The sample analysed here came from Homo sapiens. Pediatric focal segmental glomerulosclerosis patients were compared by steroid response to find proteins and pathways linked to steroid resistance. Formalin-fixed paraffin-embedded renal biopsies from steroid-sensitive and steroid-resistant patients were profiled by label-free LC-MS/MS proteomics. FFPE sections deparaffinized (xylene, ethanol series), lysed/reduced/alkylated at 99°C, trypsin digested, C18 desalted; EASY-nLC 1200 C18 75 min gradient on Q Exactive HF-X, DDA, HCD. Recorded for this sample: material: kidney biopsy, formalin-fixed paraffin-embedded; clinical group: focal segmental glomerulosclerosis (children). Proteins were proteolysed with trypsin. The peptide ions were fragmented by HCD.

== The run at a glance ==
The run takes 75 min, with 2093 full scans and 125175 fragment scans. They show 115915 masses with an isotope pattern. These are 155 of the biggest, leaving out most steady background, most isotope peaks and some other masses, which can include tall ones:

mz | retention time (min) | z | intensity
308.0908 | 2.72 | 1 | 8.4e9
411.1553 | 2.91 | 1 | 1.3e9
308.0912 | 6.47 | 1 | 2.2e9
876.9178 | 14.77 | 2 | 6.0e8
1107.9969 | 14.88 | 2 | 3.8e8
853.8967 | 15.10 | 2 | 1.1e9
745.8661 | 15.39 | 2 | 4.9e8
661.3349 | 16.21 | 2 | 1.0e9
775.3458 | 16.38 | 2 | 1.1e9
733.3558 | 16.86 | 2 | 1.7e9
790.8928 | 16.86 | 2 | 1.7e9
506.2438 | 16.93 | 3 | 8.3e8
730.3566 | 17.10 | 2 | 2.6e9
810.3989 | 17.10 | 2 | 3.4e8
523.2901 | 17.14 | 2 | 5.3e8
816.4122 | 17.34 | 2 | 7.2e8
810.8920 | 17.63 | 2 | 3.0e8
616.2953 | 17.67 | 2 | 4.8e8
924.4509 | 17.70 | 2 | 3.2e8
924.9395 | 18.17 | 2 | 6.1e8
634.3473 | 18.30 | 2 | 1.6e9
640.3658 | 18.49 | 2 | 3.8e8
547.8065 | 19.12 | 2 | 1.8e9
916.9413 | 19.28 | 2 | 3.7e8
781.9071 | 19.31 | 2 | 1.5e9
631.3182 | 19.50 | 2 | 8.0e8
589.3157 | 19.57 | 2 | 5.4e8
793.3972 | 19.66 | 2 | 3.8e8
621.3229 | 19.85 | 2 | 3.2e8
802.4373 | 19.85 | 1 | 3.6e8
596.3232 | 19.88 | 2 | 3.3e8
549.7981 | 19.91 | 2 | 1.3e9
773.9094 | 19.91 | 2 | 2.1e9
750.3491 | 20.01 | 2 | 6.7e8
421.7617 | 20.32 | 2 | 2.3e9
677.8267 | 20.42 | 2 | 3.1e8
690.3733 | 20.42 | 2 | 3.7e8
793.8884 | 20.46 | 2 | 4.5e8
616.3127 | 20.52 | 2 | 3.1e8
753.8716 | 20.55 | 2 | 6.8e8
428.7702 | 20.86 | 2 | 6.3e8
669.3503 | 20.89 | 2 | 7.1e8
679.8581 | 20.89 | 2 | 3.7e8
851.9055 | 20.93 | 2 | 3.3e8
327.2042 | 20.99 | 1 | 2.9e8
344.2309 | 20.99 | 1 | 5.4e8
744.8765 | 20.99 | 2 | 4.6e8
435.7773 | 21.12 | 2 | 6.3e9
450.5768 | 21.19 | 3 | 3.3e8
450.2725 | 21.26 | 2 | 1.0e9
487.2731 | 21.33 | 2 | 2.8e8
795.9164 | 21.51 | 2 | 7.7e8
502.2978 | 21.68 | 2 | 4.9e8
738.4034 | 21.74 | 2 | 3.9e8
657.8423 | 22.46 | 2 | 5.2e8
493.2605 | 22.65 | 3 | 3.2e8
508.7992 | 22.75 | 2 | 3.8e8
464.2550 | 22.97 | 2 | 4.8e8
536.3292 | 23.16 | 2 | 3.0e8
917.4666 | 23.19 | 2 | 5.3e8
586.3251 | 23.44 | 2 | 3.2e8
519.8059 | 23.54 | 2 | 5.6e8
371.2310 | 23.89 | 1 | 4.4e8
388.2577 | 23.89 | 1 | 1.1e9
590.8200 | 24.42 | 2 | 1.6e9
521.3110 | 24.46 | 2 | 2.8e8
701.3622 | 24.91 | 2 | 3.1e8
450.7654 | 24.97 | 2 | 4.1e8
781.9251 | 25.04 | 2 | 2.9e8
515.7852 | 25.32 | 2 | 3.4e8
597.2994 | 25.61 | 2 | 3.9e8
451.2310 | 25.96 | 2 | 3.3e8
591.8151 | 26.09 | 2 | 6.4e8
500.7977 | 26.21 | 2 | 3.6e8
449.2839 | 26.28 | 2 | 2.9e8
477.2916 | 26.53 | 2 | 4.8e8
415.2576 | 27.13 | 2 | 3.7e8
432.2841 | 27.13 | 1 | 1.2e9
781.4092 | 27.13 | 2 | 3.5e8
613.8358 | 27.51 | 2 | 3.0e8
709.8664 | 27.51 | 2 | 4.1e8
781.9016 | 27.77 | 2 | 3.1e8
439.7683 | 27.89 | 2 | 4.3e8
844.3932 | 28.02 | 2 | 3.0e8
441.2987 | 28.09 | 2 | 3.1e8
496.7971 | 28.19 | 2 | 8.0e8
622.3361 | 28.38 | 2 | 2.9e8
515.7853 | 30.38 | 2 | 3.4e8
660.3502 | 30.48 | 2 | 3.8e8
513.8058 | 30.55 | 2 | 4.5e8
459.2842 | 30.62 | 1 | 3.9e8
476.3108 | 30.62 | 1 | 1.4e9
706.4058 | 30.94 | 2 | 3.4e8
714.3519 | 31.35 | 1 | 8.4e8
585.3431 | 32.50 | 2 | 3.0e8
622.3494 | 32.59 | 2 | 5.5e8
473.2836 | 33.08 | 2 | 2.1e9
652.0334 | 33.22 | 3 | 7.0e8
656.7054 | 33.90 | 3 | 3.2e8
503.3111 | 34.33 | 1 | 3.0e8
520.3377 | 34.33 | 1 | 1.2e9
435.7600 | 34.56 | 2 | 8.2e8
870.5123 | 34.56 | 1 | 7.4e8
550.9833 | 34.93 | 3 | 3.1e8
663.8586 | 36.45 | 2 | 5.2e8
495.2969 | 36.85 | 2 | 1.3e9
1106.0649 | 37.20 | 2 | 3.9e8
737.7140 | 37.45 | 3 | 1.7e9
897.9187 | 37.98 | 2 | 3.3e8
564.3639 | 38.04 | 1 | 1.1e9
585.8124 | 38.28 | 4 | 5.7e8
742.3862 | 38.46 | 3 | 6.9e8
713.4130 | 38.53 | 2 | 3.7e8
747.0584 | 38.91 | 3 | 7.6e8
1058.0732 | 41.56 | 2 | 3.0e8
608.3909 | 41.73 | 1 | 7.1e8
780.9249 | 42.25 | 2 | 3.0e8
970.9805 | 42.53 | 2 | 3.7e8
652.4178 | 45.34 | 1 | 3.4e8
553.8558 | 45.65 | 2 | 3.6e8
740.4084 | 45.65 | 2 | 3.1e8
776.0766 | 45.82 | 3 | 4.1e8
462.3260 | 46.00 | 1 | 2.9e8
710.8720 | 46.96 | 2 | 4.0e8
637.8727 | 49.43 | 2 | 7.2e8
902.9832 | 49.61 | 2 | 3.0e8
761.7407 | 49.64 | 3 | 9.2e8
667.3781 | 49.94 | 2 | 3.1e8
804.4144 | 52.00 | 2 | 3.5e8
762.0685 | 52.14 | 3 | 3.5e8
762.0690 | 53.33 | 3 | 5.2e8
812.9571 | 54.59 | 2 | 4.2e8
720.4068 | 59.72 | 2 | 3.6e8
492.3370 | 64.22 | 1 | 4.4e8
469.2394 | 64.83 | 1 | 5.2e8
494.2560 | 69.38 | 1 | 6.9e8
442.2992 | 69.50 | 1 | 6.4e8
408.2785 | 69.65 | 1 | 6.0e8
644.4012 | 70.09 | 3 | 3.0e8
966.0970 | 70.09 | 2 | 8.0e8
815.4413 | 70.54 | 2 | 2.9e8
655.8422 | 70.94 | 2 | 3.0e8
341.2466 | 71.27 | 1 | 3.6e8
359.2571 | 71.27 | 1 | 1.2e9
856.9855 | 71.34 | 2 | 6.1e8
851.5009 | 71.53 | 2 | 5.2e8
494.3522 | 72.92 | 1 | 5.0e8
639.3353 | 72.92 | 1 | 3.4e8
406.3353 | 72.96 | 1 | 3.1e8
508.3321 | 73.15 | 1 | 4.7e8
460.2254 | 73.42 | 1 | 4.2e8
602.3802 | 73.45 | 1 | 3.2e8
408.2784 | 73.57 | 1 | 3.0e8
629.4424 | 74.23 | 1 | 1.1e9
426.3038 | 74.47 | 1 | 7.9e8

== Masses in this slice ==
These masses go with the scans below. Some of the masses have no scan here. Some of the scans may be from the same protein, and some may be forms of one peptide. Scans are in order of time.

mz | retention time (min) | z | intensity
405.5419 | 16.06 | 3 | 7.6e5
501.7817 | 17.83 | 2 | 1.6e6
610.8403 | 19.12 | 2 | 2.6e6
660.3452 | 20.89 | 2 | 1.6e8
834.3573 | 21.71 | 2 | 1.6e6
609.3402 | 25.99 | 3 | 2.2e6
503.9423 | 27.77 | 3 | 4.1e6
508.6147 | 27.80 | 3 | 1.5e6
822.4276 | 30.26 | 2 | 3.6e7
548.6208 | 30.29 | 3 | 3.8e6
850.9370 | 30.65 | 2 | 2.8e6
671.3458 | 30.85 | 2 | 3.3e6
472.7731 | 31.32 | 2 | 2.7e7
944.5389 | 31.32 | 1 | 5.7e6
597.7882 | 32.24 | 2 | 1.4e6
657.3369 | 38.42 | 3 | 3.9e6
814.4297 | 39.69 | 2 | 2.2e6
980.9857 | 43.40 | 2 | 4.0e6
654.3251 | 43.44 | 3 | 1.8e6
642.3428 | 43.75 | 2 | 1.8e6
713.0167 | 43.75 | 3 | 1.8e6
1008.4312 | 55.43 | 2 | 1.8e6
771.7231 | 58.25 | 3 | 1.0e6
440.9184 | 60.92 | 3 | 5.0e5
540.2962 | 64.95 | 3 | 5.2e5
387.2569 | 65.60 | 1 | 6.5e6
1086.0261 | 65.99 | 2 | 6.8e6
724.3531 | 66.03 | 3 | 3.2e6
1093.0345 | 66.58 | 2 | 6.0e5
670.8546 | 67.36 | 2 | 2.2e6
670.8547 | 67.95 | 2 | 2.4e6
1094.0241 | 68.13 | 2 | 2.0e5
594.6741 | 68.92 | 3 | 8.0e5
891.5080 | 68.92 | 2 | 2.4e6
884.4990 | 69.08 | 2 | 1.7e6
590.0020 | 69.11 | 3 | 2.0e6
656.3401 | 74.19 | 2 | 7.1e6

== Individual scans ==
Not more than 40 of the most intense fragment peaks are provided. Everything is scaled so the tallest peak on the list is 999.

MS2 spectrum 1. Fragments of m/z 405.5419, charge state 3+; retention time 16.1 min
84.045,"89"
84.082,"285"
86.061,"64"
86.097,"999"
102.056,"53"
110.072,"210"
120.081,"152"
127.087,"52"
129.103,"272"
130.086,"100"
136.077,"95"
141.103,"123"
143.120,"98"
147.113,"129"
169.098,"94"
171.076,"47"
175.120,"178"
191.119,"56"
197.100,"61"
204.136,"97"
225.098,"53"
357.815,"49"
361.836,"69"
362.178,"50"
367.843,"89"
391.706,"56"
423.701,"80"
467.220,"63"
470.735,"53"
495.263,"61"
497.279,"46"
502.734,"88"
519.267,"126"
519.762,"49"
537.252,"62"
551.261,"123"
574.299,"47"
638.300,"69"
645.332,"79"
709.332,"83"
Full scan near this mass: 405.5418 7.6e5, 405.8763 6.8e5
ID: LPASHATWM(+15.99)GK 0.99
Peak annotations: 147.113 is y1 | 204.136 is y2 | 537.252 is y4 | 638.300 is y5 | 709.332 is y6 | 423.701 is y7++ | 467.220 is y8++ | 502.734 is y9++ | 551.261 is y10++ | 367.843 is y10+++ | 129.103 is y1-H2O | 130.086 is y1-NH3 | 574.299 is y5-CH4SO | 470.735 is y9-CH4SO++ | 519.267 is y10-CH4SO++ | 141.103 is PA-CO internal | 169.098 is PA internal | 225.098 is SH internal | 84.082 is Imm-K-NH3 | 86.097 is Imm-L/I | 110.072 is Imm-H

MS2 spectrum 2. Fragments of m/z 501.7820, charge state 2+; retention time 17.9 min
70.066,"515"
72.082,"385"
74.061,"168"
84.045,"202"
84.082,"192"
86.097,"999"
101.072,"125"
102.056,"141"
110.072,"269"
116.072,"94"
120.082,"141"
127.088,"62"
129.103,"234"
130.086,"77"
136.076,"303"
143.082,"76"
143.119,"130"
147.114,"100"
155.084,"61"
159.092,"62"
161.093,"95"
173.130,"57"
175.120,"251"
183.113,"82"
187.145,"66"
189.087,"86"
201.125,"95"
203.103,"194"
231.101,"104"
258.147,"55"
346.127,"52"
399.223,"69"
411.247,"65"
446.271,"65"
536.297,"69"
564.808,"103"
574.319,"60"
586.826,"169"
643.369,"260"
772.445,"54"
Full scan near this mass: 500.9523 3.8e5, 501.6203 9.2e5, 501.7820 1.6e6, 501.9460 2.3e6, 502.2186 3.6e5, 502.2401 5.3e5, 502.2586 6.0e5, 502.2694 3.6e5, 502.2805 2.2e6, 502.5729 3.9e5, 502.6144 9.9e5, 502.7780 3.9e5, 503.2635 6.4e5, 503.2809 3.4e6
ID: TEDIVAVQK 0.90
Peak annotations: 147.114 is y1 | 772.445 is y7 | 231.101 is b2 | 346.127 is b3 | 129.103 is y1-H2O | 130.086 is y1-NH3 | 258.147 is y2-NH3 | 74.061 is a1 | 203.103 is a2 | 399.223 is DIVA internal | 72.082 is Imm-V | 84.045 is Imm-E-H2O | 84.082 is Imm-K-NH3 | 86.097 is Imm-L/I | 101.072 is Imm-Q | 102.056 is Imm-E

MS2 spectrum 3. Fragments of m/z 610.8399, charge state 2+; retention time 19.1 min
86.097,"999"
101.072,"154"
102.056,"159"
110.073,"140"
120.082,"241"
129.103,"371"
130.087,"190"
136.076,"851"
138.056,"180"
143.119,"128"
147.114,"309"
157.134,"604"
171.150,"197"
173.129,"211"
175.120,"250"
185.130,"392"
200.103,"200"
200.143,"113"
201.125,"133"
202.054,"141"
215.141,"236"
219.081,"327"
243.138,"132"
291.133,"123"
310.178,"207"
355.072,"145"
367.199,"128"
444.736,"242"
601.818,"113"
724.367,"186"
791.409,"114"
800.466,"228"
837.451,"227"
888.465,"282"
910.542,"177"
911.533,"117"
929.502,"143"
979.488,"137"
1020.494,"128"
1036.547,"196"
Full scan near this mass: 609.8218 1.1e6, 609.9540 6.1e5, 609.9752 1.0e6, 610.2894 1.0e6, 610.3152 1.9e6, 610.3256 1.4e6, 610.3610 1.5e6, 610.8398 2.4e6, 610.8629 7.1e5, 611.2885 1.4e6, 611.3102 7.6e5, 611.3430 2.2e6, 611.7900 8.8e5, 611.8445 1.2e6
ID: AIAQLNSK(+27.99)YGK 0.85
Peak annotations: 147.114 is y1 | 367.199 is y3 | 724.367 is y6 | 837.451 is y7 | 1036.547 is y9 | 185.130 is b2 | 129.103 is y1-H2O | 130.087 is y1-NH3 | 157.134 is a2 | 200.103 is AQ internal | 86.097 is Imm-L/I | 101.072 is Imm-Q | 136.076 is Imm-Y

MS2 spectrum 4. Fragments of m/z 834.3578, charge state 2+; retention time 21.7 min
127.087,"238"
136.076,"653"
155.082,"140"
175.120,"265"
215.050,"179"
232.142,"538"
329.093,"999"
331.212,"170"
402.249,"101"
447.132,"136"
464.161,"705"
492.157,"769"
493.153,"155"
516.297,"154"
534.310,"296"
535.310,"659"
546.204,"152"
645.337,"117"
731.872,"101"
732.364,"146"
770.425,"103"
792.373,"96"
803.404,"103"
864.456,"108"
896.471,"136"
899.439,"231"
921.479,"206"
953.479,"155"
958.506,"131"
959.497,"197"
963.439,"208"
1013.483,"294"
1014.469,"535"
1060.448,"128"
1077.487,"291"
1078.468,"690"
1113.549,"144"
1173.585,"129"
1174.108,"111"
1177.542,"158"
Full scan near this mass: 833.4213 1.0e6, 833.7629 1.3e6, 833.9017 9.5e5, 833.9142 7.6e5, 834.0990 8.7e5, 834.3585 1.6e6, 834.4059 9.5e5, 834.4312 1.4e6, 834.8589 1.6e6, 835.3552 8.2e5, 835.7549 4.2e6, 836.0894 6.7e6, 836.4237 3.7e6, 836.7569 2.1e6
ID: C(+39.99)ANYVNGNM(+15.99)ENAVGR 0.75
Peak annotations: 175.120 is y1 | 232.142 is y2 | 331.212 is y3 | 402.249 is y4 | 516.297 is y5 | 645.337 is y6 | 792.373 is y7 | 963.439 is y9 | 1077.487 is y10 | 215.050 is b2 | 329.093 is b3 | 492.157 is b4 | 899.439 is y9-CH4SO | 1013.483 is y10-CH4SO | 1060.448 is y10-NH3 | 464.161 is a4 | 136.076 is Imm-Y

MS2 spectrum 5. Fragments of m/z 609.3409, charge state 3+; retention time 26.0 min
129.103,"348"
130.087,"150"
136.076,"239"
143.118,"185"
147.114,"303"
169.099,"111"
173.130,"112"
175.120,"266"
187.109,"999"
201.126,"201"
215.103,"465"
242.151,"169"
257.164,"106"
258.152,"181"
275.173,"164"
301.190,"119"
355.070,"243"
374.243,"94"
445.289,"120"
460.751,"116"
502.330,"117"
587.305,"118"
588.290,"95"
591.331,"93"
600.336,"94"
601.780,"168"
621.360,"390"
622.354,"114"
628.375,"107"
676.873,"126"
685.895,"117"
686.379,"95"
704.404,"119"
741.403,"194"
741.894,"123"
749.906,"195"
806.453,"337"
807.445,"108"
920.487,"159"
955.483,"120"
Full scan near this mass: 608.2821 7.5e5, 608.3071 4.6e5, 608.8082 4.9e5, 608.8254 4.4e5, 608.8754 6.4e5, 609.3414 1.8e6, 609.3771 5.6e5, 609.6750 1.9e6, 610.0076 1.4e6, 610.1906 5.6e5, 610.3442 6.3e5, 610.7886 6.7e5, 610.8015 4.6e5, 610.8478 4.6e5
ID: DVLQEPK(+14.02)TEDIVAVQK 0.20; DVLQEPKTE(+14.02)DIVAVQK 0.10; DVLQEPKTED(+14.02)IVAVQK 0.05
Peak annotations under the best match: 147.114 is y1 | 275.173 is y2 | 374.243 is y3 | 621.360 is y11++ | 749.906 is y13++ | 806.453 is y14++ | 215.103 is b2 | 129.103 is y1-H2O | 130.087 is y1-NH3 | 676.873 is y12-H2O++ | 741.403 is y13-NH3++ | 187.109 is a2 | 242.151 is LQ internal

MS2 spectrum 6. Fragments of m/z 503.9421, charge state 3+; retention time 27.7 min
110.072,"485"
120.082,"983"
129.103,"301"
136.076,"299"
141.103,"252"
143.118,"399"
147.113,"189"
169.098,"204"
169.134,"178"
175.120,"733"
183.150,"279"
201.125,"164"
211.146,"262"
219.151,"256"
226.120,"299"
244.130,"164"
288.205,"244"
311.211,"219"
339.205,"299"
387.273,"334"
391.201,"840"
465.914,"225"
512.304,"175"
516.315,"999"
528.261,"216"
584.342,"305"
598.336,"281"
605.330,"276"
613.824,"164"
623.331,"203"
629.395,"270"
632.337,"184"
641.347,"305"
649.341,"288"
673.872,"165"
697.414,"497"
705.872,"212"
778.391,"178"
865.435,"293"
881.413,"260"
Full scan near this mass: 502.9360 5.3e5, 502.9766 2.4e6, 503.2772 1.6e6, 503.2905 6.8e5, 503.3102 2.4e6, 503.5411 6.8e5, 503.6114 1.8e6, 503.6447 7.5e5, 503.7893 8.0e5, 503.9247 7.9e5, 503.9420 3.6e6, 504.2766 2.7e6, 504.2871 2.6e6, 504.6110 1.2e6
ID: VFK(+14.02)TDM(+15.99)ELEVLR 0.65; VFKTD(+14.02)M(+15.99)ELEVLR 0.20
Peak annotations under the best match: 175.120 is y1 | 288.205 is y2 | 387.273 is y3 | 516.315 is y4 | 629.395 is y5 | 632.337 is y10++ | 705.872 is y11++ | 605.330 is b5 | 881.413 is b7 | 623.331 is y10-H2O++ | 673.872 is y11-CH4SO++ | 219.151 is a2 | 120.082 is Imm-F

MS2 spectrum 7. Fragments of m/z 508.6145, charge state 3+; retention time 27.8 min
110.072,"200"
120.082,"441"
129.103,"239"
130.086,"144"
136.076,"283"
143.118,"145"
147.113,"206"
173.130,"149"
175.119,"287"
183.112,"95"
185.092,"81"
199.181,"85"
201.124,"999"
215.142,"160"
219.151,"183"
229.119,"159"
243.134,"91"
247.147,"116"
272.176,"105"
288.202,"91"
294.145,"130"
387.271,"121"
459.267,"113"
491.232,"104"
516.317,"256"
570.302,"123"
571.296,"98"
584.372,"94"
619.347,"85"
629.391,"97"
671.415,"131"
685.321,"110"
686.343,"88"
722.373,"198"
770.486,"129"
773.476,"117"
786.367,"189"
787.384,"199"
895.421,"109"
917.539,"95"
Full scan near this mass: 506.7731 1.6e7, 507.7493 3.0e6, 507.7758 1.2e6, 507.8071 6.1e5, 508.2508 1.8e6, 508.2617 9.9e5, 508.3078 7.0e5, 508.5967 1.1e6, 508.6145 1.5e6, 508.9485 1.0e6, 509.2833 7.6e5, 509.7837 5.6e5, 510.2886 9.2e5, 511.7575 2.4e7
ID: VFK(+28.03)TDM(+15.99)ELEVLR 0.85
Peak annotations: 175.119 is y1 | 288.202 is y2 | 387.271 is y3 | 516.317 is y4 | 629.391 is y5 | 247.147 is b2 | 619.347 is b5 | 895.421 is b7 | 219.151 is a2 | 120.082 is Imm-F

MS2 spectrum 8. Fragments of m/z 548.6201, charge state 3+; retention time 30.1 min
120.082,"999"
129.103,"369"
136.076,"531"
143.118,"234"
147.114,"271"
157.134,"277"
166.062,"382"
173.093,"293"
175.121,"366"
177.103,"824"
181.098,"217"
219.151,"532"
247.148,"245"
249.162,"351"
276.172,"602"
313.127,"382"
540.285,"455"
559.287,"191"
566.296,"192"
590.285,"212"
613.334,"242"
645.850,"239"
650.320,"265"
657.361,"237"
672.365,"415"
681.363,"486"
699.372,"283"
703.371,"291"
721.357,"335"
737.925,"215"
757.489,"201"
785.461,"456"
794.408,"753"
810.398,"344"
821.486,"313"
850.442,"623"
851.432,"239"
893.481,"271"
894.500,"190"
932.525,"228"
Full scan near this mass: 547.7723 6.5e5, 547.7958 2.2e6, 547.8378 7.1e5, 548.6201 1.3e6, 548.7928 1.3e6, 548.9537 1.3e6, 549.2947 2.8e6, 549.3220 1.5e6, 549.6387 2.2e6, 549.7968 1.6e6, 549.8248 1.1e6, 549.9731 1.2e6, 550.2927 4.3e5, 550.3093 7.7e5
ID: LPIDENQLALEM(+15.99)NK 0.90
Peak annotations: 147.114 is y1 | 650.320 is y5 | 721.357 is y6 | 810.398 is b7 | 129.103 is y1-H2O | 657.361 is y6-CH4SO

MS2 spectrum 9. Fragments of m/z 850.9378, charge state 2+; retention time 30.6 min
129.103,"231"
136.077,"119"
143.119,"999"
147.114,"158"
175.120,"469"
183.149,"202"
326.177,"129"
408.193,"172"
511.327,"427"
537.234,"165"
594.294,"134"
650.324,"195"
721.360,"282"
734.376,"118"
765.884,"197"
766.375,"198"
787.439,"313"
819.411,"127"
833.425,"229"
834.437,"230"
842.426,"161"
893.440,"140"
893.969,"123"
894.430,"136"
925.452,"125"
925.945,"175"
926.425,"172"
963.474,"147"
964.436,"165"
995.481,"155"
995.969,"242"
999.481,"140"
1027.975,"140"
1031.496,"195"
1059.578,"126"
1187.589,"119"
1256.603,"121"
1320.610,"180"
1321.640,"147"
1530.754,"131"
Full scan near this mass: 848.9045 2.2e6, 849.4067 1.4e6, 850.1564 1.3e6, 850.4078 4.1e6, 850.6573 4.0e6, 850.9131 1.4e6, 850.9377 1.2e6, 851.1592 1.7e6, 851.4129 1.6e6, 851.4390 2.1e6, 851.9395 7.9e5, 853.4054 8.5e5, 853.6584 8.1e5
Relative to scan 8, the neutral mass is about 57.02 Da heavier. Shared peaks include scan 8's y1, y5 and y6.
ID: (+57.02)-LPIDENQLALEM(+15.99)NK 0.90
Peak annotations: 147.114 is y1 | 408.193 is y3 | 537.234 is y4 | 650.324 is y5 | 721.360 is y6 | 834.437 is y7 | 1320.610 is y11 | 1530.754 is y13 | 765.884 is y13++ | 129.103 is y1-H2O | 1187.589 is y10-H2O | 594.294 is y10-H2O++ | 963.474 is b8-NH3 | 143.119 is a1 | 842.426 is precursor-NH3++

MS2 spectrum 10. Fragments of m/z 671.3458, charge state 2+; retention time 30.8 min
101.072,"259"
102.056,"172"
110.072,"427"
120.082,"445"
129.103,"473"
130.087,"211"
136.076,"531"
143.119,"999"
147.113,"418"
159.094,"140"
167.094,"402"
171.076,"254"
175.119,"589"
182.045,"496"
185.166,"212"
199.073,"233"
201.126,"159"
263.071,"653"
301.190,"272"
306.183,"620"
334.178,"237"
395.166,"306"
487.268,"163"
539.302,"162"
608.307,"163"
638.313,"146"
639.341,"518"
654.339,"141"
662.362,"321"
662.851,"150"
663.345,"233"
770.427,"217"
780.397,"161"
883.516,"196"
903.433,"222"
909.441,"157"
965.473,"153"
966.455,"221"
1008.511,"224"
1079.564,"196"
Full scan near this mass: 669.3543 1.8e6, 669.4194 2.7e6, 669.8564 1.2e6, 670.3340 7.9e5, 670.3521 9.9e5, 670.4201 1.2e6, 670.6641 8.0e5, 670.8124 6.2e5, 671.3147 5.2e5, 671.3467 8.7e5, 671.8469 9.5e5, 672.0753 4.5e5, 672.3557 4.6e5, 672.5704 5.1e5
ID: (+57.02)-LYVEAAFAGESK 0.35
Peak annotations: 147.113 is y1 | 638.313 is y6 | 780.397 is y8 | 909.441 is y9 | 1008.511 is y10 | 334.178 is b2 | 129.103 is y1-H2O | 130.087 is y1-NH3 | 143.119 is a1 | 306.183 is a2 | 102.056 is Imm-E | 120.082 is Imm-F | 136.076 is Imm-Y

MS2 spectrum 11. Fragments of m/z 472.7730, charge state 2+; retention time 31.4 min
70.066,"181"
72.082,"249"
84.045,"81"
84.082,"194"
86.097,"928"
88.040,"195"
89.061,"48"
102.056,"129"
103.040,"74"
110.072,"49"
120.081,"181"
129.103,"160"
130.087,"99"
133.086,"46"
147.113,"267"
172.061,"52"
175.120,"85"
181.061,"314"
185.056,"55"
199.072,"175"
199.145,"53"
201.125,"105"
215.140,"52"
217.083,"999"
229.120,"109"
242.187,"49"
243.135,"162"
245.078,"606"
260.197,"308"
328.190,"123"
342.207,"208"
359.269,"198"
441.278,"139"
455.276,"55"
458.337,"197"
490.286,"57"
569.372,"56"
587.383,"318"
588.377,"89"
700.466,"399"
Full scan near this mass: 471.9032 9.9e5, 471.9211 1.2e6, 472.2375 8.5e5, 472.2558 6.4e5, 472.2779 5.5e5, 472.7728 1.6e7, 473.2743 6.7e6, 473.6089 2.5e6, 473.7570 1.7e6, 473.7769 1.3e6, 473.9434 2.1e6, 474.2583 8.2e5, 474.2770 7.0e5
ID: DELEVVLK 0.99
Peak annotations: 147.113 is y1 | 260.197 is y2 | 359.269 is y3 | 458.337 is y4 | 587.383 is y5 | 700.466 is y6 | 245.078 is b2 | 129.103 is y1-H2O | 130.087 is y1-NH3 | 242.187 is y2-H2O | 569.372 is y5-H2O | 88.040 is a1 | 217.083 is a2 | 199.145 is VV internal | 201.125 is EV-CO internal | 215.140 is EL-CO internal | 229.120 is EV internal | 243.135 is EL internal | 328.190 is EVV internal | 342.207 is LEV internal | 72.082 is Imm-V | 84.045 is Imm-E-H2O | 84.082 is Imm-K-NH3 | 86.097 is Imm-L/I | 102.056 is Imm-E

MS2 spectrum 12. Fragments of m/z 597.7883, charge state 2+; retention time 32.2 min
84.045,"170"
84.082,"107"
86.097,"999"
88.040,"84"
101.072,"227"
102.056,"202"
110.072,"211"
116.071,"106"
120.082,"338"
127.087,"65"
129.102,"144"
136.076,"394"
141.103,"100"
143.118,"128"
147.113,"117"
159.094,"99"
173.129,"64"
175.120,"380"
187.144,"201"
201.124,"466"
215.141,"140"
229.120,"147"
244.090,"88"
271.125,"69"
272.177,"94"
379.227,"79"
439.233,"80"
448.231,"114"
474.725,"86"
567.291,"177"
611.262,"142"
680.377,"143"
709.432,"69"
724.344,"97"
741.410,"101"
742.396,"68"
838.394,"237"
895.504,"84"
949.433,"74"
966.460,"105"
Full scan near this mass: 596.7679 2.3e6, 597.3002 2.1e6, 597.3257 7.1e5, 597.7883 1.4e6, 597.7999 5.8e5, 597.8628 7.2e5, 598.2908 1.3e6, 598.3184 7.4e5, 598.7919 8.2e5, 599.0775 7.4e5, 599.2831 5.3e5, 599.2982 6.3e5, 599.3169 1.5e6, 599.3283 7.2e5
ID: DLQNLM(+31.99)SWR 0.85
Peak annotations: 175.120 is y1 | 448.231 is y3 | 611.262 is y4 | 724.344 is y5 | 838.394 is y6 | 966.460 is y7 | 229.120 is b2 | 949.433 is y7-NH3 | 474.725 is y7-H2O++ | 567.291 is b5-NH3 | 88.040 is a1 | 201.124 is a2 | 84.045 is Imm-Q-NH3 | 86.097 is Imm-L/I | 101.072 is Imm-Q | 159.094 is Imm-W

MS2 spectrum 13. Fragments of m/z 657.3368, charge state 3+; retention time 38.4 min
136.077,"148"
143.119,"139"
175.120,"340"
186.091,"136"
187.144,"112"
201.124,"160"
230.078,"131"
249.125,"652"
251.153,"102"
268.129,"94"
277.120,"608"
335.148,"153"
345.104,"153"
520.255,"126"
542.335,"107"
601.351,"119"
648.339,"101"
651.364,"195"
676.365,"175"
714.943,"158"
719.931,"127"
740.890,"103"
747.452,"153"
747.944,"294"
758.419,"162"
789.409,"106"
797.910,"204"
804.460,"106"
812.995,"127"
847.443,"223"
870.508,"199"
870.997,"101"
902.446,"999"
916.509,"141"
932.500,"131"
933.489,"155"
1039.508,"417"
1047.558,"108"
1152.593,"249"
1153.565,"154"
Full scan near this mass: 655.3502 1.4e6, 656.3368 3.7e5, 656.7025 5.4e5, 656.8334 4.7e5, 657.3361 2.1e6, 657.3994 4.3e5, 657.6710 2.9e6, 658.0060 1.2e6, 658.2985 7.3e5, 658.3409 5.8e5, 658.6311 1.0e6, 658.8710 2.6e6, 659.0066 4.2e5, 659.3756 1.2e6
ID: FEVNNTILHPEIVEC(+57.02)R 0.99
Peak annotations: 175.120 is y1 | 335.148 is y2 | 902.446 is y7 | 1039.508 is y8 | 520.255 is y8++ | 1152.593 is y9 | 740.890 is y12++ | 797.910 is y13++ | 847.443 is y14++ | 277.120 is b2 | 249.125 is a2 | 251.153 is LH internal

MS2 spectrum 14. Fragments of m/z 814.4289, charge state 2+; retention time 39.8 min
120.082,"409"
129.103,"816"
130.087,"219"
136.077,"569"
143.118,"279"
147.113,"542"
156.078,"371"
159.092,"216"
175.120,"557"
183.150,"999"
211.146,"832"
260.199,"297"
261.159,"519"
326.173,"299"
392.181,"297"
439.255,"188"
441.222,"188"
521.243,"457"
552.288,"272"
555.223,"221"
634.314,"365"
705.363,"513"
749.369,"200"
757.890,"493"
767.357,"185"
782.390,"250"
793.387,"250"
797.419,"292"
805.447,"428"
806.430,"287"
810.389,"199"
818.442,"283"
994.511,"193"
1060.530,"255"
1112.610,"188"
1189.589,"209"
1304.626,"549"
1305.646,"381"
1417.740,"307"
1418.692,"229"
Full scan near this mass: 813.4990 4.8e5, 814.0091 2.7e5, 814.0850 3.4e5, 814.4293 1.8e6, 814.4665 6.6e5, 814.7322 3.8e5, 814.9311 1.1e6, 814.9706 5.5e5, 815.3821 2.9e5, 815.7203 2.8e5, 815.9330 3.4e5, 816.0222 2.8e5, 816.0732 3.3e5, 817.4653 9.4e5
Against scan 8, the neutral mass is about 16.00 Da lighter. Recurring here: scan 8's b7 and y1. Shifted by that mass: that scan's y5 to 634.314, y6 to 705.363.
ID: LPIDENQLALEMNK 0.99
Peak annotations: 147.113 is y1 | 261.159 is y2 | 521.243 is y4 | 634.314 is y5 | 705.363 is y6 | 818.442 is y7 | 1060.530 is y9 | 1189.589 is y10 | 1304.626 is y11 | 757.890 is y13++ | 211.146 is b2 | 439.255 is b4 | 810.389 is b7 | 994.511 is b9 | 129.103 is y1-H2O | 130.087 is y1-NH3 | 749.369 is y13-NH3++ | 793.387 is b7-NH3 | 183.150 is a2 | 326.173 is PID internal

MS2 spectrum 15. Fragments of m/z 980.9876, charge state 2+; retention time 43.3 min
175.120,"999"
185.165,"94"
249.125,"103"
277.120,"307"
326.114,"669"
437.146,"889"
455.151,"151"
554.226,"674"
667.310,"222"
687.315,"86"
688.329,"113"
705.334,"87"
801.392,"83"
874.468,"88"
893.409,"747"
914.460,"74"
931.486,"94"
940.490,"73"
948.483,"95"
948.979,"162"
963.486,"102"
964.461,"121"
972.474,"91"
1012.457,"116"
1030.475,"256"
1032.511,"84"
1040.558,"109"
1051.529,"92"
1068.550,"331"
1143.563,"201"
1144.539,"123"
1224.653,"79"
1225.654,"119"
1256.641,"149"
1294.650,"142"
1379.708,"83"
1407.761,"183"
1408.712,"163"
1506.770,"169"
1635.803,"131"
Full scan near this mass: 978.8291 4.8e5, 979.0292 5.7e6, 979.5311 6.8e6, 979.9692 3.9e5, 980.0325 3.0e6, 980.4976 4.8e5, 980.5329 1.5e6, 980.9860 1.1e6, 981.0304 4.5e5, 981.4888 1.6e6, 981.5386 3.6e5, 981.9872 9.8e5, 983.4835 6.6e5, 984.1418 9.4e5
Relative to scan 13, the neutral mass is about 9.03 Da lighter. The peaks in common include that scan's b2 and y1. Shifted by that mass: scan 13's y2 to 326.114, y7 to 893.409, y8 to 1030.475, y9 to 1143.563.
ID: FEVNNTILHPEIVEC(+47.98)R 0.90
Peak annotations: 175.120 is y1 | 326.114 is y2 | 455.151 is y3 | 554.226 is y4 | 667.310 is y5 | 893.409 is y7 | 1030.475 is y8 | 1143.563 is y9 | 1256.641 is y10 | 277.120 is b2 | 931.486 is b8 | 1068.550 is b9 | 1294.650 is b11 | 437.146 is y3-H2O | 1012.457 is y8-H2O | 687.315 is b6-H2O | 801.392 is b7-NH3 | 914.460 is b8-NH3 | 1051.529 is b9-NH3 | 249.125 is a2 | 1040.558 is a9 | 972.474 is precursor-NH3++

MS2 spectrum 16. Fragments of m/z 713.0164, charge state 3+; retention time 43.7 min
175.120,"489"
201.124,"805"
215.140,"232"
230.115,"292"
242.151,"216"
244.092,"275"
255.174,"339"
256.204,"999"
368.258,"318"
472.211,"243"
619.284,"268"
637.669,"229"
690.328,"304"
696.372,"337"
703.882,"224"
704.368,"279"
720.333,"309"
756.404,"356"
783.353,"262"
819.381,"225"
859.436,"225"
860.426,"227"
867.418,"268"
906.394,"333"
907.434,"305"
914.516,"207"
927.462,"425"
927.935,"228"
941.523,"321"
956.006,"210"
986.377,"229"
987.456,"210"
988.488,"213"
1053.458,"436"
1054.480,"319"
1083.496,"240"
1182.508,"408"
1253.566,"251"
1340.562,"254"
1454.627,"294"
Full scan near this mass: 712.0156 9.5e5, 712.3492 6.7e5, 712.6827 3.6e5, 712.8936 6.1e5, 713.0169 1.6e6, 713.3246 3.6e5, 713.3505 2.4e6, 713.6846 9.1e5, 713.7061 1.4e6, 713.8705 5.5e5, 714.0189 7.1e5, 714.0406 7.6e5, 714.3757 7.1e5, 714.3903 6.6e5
ID: (+57.02)-IIGTLQNSAEFSEAFHC(+57.02)R 0.35
Peak annotations: 175.120 is y1 | 472.211 is y3 | 619.284 is y4 | 690.328 is y5 | 906.394 is y7 | 1053.458 is y8 | 1182.508 is y9 | 1253.566 is y10 | 1340.562 is y11 | 1454.627 is y12 | 256.204 is a2

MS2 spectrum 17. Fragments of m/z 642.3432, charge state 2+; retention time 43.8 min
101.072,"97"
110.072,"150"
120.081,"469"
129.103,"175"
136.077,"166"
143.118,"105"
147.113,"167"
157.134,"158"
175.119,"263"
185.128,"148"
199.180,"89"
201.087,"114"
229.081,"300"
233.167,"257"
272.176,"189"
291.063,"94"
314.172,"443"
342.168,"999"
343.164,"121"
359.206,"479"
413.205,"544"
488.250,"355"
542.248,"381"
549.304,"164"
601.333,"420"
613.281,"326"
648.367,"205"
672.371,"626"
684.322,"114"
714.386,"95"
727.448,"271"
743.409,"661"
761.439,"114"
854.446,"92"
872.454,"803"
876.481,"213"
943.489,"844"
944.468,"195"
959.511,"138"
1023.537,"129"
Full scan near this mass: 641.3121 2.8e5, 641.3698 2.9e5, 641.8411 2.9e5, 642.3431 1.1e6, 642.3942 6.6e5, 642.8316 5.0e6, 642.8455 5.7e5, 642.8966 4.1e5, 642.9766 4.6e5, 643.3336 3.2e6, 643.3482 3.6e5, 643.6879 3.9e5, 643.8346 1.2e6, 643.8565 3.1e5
ID: FIM(+15.99)DLVSSLSR 0.90
Peak annotations: 175.119 is y1 | 549.304 is y5 | 648.367 is y6 | 876.481 is y8 | 959.511 is y9-CH4SO | 233.167 is a2 | 120.081 is Imm-F

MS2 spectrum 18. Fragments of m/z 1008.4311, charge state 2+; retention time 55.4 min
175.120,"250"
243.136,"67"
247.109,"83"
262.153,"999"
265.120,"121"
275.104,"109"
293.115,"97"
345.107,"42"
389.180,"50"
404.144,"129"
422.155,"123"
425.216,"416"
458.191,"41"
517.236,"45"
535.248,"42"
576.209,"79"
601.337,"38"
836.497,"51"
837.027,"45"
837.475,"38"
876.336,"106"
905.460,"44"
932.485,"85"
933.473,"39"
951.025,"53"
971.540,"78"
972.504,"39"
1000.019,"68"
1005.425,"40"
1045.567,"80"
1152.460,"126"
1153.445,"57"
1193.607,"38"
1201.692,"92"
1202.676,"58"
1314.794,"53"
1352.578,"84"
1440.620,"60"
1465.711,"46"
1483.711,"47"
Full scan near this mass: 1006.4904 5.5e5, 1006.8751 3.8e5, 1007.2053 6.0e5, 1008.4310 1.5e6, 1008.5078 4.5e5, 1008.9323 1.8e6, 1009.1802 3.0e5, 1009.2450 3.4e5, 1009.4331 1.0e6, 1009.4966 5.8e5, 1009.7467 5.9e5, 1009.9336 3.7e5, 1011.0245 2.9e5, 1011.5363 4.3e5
ID: EYELESLFEHYC(+47.98)YSR 0.90
Peak annotations: 175.120 is y1 | 262.153 is y2 | 425.216 is y3 | 576.209 is y4 | 876.336 is y6 | 1152.460 is y8 | 1352.578 is y10 | 293.115 is b2 | 422.155 is b3 | 535.248 is b4 | 1440.620 is b11 | 275.104 is b2-H2O | 404.144 is b3-H2O | 517.236 is b4-H2O | 265.120 is a2 | 243.136 is EL internal

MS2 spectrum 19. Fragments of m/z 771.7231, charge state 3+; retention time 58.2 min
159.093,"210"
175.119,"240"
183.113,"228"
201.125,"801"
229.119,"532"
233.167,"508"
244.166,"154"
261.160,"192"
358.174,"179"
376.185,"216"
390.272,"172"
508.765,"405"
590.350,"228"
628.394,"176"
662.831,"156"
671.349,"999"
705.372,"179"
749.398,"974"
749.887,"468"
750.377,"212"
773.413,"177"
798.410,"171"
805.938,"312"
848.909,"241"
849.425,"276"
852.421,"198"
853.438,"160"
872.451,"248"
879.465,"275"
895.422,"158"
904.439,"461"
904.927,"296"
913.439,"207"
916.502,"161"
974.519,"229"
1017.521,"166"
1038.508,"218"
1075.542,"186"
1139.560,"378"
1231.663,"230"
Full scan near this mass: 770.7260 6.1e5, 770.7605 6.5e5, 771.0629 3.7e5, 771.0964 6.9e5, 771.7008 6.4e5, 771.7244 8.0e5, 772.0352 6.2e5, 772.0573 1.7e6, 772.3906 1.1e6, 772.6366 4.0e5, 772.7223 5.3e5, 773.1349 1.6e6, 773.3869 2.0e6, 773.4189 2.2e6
ID: EVFIQTLDDLTWM(+15.99)DAETK(+14.02)K 0.80; EVFIQTLDDLTWM(+15.99)DAETKK(+14.02) 0.05
Peak annotations under the best match: 390.272 is y3 | 590.350 is y5 | 705.372 is y6 | 852.421 is y7 | 1038.508 is y8 | 1139.560 is y9 | 848.909 is y14++ | 229.119 is b2 | 376.185 is b3 | 1075.542 is y9-CH4SO | 904.439 is y15-NH3++ | 358.174 is b3-H2O | 201.125 is a2 | 159.093 is Imm-W

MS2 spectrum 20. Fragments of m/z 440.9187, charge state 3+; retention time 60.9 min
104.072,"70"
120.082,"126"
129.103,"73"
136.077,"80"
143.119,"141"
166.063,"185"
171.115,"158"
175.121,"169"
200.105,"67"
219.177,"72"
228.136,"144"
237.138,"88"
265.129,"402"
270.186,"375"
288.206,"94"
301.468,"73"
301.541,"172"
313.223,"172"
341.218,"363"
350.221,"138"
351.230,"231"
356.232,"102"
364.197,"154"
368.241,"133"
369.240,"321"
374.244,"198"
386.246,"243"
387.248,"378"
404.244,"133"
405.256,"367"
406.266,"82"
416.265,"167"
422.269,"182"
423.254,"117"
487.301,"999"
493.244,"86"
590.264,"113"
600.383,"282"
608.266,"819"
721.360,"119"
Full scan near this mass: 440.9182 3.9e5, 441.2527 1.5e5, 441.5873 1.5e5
ID: (+27.99)-HVVEDLIAQIR 0.80
Peak annotations: 175.121 is y1 | 288.206 is y2 | 416.265 is y3 | 487.301 is y4 | 600.383 is y5 | 166.063 is b1 | 265.129 is b2 | 364.197 is b3 | 493.244 is b4 | 608.266 is b5 | 721.360 is b6 | 590.264 is b5-H2O | 237.138 is a2 | 200.105 is AQ internal

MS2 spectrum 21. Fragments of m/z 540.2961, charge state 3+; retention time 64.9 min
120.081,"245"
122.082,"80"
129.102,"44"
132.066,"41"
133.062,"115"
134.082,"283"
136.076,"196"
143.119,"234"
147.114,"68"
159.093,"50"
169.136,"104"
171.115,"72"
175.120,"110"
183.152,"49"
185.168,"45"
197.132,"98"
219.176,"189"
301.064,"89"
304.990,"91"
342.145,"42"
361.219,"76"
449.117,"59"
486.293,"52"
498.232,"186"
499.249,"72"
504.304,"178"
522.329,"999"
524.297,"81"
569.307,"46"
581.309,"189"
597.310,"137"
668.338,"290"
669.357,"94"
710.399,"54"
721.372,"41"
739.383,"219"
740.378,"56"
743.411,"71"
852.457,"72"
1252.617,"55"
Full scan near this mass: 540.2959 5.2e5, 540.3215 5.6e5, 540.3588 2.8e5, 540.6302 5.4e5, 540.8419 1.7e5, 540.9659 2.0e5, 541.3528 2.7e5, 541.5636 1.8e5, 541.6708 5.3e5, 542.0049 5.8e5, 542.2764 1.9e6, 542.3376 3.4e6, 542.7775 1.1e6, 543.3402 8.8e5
ID: AVPVWDVLASGYVSR 0.99
Peak annotations: 175.120 is y1 | 361.219 is y3 | 581.309 is y5 | 739.383 is y7 | 852.457 is y8 | 1252.617 is y11 | 171.115 is b2 | 668.338 is b6 | 721.372 is y7-H2O | 143.119 is a2 | 136.076 is Imm-Y | 159.093 is Imm-W

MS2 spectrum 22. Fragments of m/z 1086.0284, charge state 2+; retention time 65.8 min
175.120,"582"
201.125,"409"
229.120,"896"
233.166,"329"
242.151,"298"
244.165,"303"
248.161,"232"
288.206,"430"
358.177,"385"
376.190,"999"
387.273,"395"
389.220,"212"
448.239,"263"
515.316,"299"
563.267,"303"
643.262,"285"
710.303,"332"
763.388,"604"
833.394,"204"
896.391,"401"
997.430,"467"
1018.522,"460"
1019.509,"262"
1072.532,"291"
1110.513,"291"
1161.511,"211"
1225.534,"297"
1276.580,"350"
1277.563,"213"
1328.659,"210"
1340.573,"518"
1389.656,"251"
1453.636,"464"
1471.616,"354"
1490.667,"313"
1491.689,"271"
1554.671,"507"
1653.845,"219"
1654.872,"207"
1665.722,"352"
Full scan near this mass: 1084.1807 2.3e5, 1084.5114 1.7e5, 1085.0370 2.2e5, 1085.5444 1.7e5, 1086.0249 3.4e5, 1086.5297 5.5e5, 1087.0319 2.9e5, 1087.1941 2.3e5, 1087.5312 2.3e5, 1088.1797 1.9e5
ID: EVFIQTLDDLTWM(+15.99)DAETK 0.99
Peak annotations: 248.161 is y2 | 448.239 is y4 | 563.267 is y5 | 710.303 is y6 | 896.391 is y7 | 997.430 is y8 | 1110.513 is y9 | 1225.534 is y10 | 1340.573 is y11 | 1453.636 is y12 | 1554.671 is y13 | 229.120 is b2 | 376.190 is b3 | 1389.656 is y12-CH4SO | 1665.722 is y14-NH3 | 358.177 is b3-H2O | 201.125 is a2 | 242.151 is IQ internal | 389.220 is FIQ internal

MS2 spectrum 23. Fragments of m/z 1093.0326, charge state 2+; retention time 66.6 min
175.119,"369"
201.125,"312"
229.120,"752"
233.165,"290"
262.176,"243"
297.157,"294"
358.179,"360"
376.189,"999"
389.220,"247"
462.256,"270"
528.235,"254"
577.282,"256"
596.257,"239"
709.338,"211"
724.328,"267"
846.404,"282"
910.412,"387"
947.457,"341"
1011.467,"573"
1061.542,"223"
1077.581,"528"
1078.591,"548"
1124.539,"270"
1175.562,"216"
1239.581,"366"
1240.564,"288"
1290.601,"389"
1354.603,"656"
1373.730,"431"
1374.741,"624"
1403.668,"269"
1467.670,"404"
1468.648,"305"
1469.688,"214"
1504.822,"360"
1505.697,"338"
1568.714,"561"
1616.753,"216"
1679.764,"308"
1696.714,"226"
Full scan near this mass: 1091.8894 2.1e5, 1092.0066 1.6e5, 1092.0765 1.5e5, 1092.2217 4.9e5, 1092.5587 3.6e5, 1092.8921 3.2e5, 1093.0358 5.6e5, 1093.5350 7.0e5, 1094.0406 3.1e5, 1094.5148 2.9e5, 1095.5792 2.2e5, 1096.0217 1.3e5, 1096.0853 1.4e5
Relative to scan 22, this peptide measures about 14.01 Da heavier. The peaks in common include that scan's b2 and b3. Shifted by that mass: scan 22's y2 to 262.176, y4 to 462.256, y5 to 577.282, y6 to 724.328, y7 to 910.412.
ID: EVFIQTLDDLTWM(+15.99)DAETK(+14.02) 0.70; EVFIQTLDDLTWM(+15.99)DAE(+14.02)TK 0.15
Peak annotations under the best match: 262.176 is y2 | 462.256 is y4 | 577.282 is y5 | 724.328 is y6 | 910.412 is y7 | 1011.467 is y8 | 1124.539 is y9 | 1239.581 is y10 | 1354.603 is y11 | 1467.670 is y12 | 1568.714 is y13 | 229.120 is b2 | 376.189 is b3 | 846.404 is y7-CH4SO | 947.457 is y8-CH4SO | 1175.562 is y10-CH4SO | 1403.668 is y12-CH4SO | 1679.764 is y14-NH3 | 358.179 is b3-H2O | 201.125 is a2 | 389.220 is FIQ internal

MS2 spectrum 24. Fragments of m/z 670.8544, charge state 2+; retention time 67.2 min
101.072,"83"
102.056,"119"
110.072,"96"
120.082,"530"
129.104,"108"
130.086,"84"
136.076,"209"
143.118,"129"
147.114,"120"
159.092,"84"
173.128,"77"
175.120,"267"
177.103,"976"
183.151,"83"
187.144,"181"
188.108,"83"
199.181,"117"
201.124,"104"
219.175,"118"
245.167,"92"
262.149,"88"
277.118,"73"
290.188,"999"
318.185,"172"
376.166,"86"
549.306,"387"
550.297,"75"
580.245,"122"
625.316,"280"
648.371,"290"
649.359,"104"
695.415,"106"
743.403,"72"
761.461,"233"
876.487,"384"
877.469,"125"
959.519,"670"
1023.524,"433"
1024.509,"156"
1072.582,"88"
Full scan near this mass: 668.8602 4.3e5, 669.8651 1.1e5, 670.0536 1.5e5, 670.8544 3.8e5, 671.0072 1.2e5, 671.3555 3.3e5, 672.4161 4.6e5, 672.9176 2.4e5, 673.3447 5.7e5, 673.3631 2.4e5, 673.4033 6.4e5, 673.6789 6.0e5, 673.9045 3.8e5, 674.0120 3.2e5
Compared with scan 17, the neutral mass is about 57.02 Da heavier. Shared peaks include scan 17's y1, y5, y6 and y8.
ID: (+57.02)-FIM(+15.99)DLVSSLSR 0.70
Peak annotations: 175.120 is y1 | 262.149 is y2 | 549.306 is y5 | 648.371 is y6 | 761.461 is y7 | 876.487 is y8 | 1023.524 is y9 | 318.185 is b2 | 580.245 is b4 | 959.519 is y9-CH4SO | 177.103 is a1 | 290.188 is a2 | 173.128 is SL-CO internal | 201.124 is SL internal | 120.082 is Imm-F

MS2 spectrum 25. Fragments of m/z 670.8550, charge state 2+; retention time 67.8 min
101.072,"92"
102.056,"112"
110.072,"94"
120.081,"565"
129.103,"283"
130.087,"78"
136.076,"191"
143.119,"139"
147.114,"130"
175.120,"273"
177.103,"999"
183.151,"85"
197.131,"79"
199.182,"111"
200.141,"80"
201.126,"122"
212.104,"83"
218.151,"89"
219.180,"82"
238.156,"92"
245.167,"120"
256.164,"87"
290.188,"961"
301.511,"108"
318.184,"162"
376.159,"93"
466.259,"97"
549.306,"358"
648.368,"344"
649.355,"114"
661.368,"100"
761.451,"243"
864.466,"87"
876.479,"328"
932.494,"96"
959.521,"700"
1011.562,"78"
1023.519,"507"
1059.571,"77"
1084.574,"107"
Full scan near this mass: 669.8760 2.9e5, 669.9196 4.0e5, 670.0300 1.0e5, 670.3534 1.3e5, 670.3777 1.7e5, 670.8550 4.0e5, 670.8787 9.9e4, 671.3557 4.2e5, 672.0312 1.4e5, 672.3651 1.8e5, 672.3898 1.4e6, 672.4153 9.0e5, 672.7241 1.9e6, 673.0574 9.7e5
Relative to scan 17, the neutral mass is about 57.02 Da heavier. Recurring here: scan 17's y1, y5, y6 and y8.
ID: (+57.02)-FIM(+15.99)DLVSSLSR 0.65
Peak annotations: 175.120 is y1 | 549.306 is y5 | 648.368 is y6 | 761.451 is y7 | 876.479 is y8 | 1023.519 is y9 | 318.184 is b2 | 959.521 is y9-CH4SO | 177.103 is a1 | 290.188 is a2 | 201.126 is SL internal | 376.159 is IM(+15.99)D internal | 120.081 is Imm-F

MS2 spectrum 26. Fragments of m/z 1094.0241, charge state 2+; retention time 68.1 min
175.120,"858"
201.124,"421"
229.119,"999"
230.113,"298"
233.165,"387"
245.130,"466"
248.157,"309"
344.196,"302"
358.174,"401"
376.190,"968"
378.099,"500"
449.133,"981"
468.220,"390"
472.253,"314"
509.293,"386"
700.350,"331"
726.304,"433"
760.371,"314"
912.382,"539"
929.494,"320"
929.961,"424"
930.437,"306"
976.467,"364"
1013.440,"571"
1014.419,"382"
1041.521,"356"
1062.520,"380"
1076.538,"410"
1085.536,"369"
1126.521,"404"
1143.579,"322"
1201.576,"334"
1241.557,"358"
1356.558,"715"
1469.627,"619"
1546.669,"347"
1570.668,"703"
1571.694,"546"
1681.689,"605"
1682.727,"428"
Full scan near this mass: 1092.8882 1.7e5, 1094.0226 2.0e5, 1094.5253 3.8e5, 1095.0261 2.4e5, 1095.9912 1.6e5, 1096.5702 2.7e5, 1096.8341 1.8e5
Compared with scan 22, this peptide measures about 15.99 Da heavier. Recurring here: that scan's b2, b3 and y2. Shifted by that mass: that scan's y6 to 726.304, y7 to 912.382, y8 to 1013.440, y9 to 1126.521, y11 to 1356.558.
ID: EVFIQTLDDLTWM(+31.99)DAETK 0.85
Peak annotations: 248.157 is y2 | 726.304 is y6 | 912.382 is y7 | 1013.440 is y8 | 1126.521 is y9 | 1241.557 is y10 | 1356.558 is y11 | 1469.627 is y12 | 1570.668 is y13 | 229.119 is b2 | 376.190 is b3 | 358.174 is b3-H2O | 201.124 is a2

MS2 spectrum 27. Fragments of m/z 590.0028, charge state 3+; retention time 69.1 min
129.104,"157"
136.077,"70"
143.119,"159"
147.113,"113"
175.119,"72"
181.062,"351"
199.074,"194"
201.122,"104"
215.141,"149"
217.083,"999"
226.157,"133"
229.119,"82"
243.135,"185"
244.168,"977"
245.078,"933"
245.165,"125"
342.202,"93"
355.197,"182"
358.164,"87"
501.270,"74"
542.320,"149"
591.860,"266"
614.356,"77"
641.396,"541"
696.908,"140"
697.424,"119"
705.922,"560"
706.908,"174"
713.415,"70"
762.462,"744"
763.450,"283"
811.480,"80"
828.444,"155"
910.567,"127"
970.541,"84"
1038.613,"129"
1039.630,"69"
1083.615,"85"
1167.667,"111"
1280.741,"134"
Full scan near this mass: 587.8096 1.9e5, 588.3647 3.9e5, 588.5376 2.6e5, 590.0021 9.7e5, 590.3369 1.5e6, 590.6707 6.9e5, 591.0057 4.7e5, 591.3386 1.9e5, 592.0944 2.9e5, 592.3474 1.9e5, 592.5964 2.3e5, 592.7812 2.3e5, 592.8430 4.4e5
ID: DELEVVLK(+14.02)DVLQEPK 0.85
Peak annotations: 147.113 is y1 | 244.168 is y2 | 501.270 is y4 | 614.356 is y5 | 713.415 is y6 | 828.444 is y7 | 542.320 is y9++ | 591.860 is y10++ | 641.396 is y11++ | 705.922 is y12++ | 762.462 is y13++ | 245.078 is b2 | 358.164 is b3 | 129.104 is y1-H2O | 226.157 is y2-H2O | 355.197 is y3-H2O | 696.908 is y12-H2O++ | 217.083 is a2 | 215.141 is EL-CO internal | 229.119 is EV internal | 243.135 is EL internal | 342.202 is LEV internal

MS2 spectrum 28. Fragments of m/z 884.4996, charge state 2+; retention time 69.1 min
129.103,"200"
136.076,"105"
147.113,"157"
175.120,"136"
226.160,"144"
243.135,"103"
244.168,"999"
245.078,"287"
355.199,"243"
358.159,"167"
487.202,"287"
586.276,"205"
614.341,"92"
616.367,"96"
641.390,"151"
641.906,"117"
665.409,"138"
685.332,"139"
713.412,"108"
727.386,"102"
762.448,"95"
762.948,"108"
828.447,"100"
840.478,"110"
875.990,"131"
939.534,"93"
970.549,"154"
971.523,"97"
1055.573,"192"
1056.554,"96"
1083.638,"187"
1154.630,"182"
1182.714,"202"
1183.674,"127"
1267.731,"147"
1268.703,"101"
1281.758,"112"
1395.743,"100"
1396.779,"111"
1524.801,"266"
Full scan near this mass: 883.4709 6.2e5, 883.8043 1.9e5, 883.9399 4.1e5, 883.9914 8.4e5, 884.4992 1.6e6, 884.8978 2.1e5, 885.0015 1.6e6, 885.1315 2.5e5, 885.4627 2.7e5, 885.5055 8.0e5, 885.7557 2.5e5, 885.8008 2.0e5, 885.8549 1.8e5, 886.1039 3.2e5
The same neutral mass as scan 27, at another charge and at about the same time. Shared peaks include that scan's b3, y1, y2, y5, y6, y7, y11++ and y13++.
ID: DELEVVLK(+14.02)DVLQEPK 0.90
Peak annotations: 147.113 is y1 | 244.168 is y2 | 614.341 is y5 | 713.412 is y6 | 828.447 is y7 | 970.549 is y8 | 1083.638 is y9 | 1182.714 is y10 | 1281.758 is y11 | 641.390 is y11++ | 762.448 is y13++ | 245.078 is b2 | 358.159 is b3 | 487.202 is b4 | 586.276 is b5 | 685.332 is b6 | 1055.573 is b9 | 1154.630 is b10 | 1267.731 is b11 | 1524.801 is b13 | 129.103 is y1-H2O | 355.199 is y3-H2O | 875.990 is precursor-NH3++ | 243.135 is EL internal | 762.948 is y13++ isotope

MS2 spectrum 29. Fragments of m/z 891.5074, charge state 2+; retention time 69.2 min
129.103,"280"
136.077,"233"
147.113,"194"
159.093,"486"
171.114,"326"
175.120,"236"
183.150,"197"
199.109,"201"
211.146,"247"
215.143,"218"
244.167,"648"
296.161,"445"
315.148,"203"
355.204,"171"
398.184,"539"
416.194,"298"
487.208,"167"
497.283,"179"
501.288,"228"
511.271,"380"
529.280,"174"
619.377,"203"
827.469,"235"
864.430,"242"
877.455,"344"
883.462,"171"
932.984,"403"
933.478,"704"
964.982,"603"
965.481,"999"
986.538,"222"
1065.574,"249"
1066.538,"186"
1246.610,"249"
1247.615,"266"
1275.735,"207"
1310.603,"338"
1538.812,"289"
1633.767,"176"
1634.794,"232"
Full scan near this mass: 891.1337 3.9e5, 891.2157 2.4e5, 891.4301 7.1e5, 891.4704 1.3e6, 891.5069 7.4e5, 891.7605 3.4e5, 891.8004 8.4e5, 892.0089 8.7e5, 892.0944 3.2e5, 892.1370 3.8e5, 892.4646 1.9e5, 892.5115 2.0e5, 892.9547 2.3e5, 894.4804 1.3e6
ID: none found

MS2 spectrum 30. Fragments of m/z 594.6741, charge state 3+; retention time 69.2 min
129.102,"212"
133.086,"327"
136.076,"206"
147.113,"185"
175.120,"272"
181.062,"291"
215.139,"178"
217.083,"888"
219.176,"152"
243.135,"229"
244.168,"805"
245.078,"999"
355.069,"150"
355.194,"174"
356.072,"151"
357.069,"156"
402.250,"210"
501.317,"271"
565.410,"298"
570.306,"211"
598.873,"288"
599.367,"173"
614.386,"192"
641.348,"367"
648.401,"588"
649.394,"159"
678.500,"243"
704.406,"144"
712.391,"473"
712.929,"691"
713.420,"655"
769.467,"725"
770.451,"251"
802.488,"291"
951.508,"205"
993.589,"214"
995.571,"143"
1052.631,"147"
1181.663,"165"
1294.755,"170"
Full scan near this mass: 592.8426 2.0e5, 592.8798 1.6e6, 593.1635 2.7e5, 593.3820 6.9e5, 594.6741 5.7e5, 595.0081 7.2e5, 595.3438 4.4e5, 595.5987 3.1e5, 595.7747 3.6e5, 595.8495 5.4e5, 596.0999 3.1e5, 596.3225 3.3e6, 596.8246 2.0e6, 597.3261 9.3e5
Against scan 27, this peptide measures about 14.01 Da heavier. Shared peaks include scan 27's b2, y1, y2 and y6. Shifted by that mass, divided by the ion's charge: that scan's y10++ to 598.873, y11++ to 648.401, y12++ to 712.929, y13++ to 769.467.
ID: DELEVVLK(+28.03)DVLQEPK 0.85
Peak annotations: 147.113 is y1 | 244.168 is y2 | 713.420 is y6 | 598.873 is y10++ | 648.401 is y11++ | 712.929 is y12++ | 769.467 is y13++ | 245.078 is b2 | 129.102 is y1-H2O | 355.194 is y3-H2O | 704.406 is y12-NH3++ | 217.083 is a2 | 215.139 is EL-CO internal | 243.135 is EL internal

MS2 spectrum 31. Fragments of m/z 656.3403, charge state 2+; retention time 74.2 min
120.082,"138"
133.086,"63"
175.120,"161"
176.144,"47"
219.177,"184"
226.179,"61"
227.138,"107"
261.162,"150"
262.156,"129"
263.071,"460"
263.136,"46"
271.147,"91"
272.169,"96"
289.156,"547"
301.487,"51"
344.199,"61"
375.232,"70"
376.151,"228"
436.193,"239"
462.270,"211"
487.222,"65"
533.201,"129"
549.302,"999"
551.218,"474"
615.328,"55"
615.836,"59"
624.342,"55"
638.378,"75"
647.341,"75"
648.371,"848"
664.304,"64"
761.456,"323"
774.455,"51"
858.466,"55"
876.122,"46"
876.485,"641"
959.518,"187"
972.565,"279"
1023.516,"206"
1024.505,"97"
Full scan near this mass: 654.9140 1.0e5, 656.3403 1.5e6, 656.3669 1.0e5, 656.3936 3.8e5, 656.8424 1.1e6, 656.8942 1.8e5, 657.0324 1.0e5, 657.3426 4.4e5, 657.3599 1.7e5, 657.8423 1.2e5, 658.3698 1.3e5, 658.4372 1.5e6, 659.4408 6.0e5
Compared with scan 17, this peptide measures about 27.99 Da heavier. Shared peaks include scan 17's y1, y5, y6 and y8.
ID: (+27.99)-FIM(+15.99)DLVSSLSR 0.85
Peak annotations: 175.120 is y1 | 262.156 is y2 | 462.270 is y4 | 549.302 is y5 | 648.371 is y6 | 761.456 is y7 | 876.485 is y8 | 1023.516 is y9 | 289.156 is b2 | 436.193 is b3 | 551.218 is b4 | 664.304 is b5 | 858.466 is y8-H2O | 959.518 is y9-CH4SO | 271.147 is b2-H2O | 487.222 is b4-CH4SO | 261.162 is a2 | 624.342 is precursor-CH4SO++ | 263.071 is M(+15.99)D internal | 120.082 is Imm-F

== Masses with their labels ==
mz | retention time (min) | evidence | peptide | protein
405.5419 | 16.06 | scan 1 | LPASHATWM(+15.99)GK | PEPD
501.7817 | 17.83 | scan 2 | TEDIVAVQK | MME
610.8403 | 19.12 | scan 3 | AIAQLNSK(+27.99)YGK | MME
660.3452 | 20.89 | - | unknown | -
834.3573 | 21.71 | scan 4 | C(+39.99)ANYVNGNM(+15.99)ENAVGR (uncertain) | MME, if the peptide is right
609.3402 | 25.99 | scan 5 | DVLQEPK(+14.02)TEDIVAVQK (only a guess) | MME, if the peptide is right
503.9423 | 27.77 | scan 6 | VFK(+14.02)TDM(+15.99)ELEVLR (site uncertain) | PEPD
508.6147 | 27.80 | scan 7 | VFK(+28.03)TDM(+15.99)ELEVLR | PEPD
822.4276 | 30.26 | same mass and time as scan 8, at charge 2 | LPIDENQLALEM(+15.99)NK | MME
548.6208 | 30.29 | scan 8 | LPIDENQLALEM(+15.99)NK | MME
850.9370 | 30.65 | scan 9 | (+57.02)-LPIDENQLALEM(+15.99)NK | MME
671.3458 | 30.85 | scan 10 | (+57.02)-LYVEAAFAGESK (only a guess) | MME, if the peptide is right
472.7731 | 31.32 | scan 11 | DELEVVLK | MME
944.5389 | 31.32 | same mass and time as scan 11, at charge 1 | DELEVVLK | MME
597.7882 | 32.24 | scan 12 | DLQNLM(+31.99)SWR | MME
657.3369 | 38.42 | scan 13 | FEVNNTILHPEIVEC(+57.02)R | PEPD
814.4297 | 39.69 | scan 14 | LPIDENQLALEMNK | MME
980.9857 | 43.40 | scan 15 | FEVNNTILHPEIVEC(+47.98)R | PEPD
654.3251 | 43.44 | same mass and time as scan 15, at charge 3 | FEVNNTILHPEIVEC(+47.98)R | PEPD
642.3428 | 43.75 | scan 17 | FIM(+15.99)DLVSSLSR | MME
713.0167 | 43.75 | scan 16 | (+57.02)-IIGTLQNSAEFSEAFHC(+57.02)R (only a guess) | MME, if the peptide is right
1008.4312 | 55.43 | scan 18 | EYELESLFEHYC(+47.98)YSR | PEPD
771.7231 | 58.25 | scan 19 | EVFIQTLDDLTWM(+15.99)DAETK(+14.02)K (site uncertain) | MME
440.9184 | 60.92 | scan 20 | (+27.99)-HVVEDLIAQIR (uncertain) | MME, if the peptide is right
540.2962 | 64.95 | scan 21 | AVPVWDVLASGYVSR | EPPK1
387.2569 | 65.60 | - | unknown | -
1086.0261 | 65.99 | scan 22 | EVFIQTLDDLTWM(+15.99)DAETK | MME
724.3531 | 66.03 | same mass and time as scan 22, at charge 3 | EVFIQTLDDLTWM(+15.99)DAETK | MME
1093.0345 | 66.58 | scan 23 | EVFIQTLDDLTWM(+15.99)DAETK(+14.02) (site uncertain) | MME
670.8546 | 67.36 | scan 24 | (+57.02)-FIM(+15.99)DLVSSLSR (uncertain) | MME, if the peptide is right
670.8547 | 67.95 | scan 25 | (+57.02)-FIM(+15.99)DLVSSLSR (uncertain) | MME, if the peptide is right
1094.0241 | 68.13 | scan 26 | EVFIQTLDDLTWM(+31.99)DAETK | MME
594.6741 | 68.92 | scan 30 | DELEVVLK(+28.03)DVLQEPK | MME
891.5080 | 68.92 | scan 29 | unknown | -
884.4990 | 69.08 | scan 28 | DELEVVLK(+14.02)DVLQEPK | MME
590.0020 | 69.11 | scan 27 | DELEVVLK(+14.02)DVLQEPK | MME
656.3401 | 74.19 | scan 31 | (+27.99)-FIM(+15.99)DLVSSLSR | MME

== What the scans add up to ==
- Scans 1, 6, 7, 13, 15 and 18: 4 peptides of Xaa-Pro dipeptidase (PEPD, P12955). These scans cover residues 100-110, 169-196 and 219-233 of its 493 residues.
- Scans 2, 3, 8, 9, 11, 12, 14, 17, 19, 22, 23, 26, 27, 28, 30 and 31: 9 peptides of Neprilysin (MME, P08473). These scans cover residues 112-135, 187-197, 262-275, 366-385 and 449-467 of its 750 residues. Scans 4, 5, 10, 16, 20, 24 and 25 may belong here too.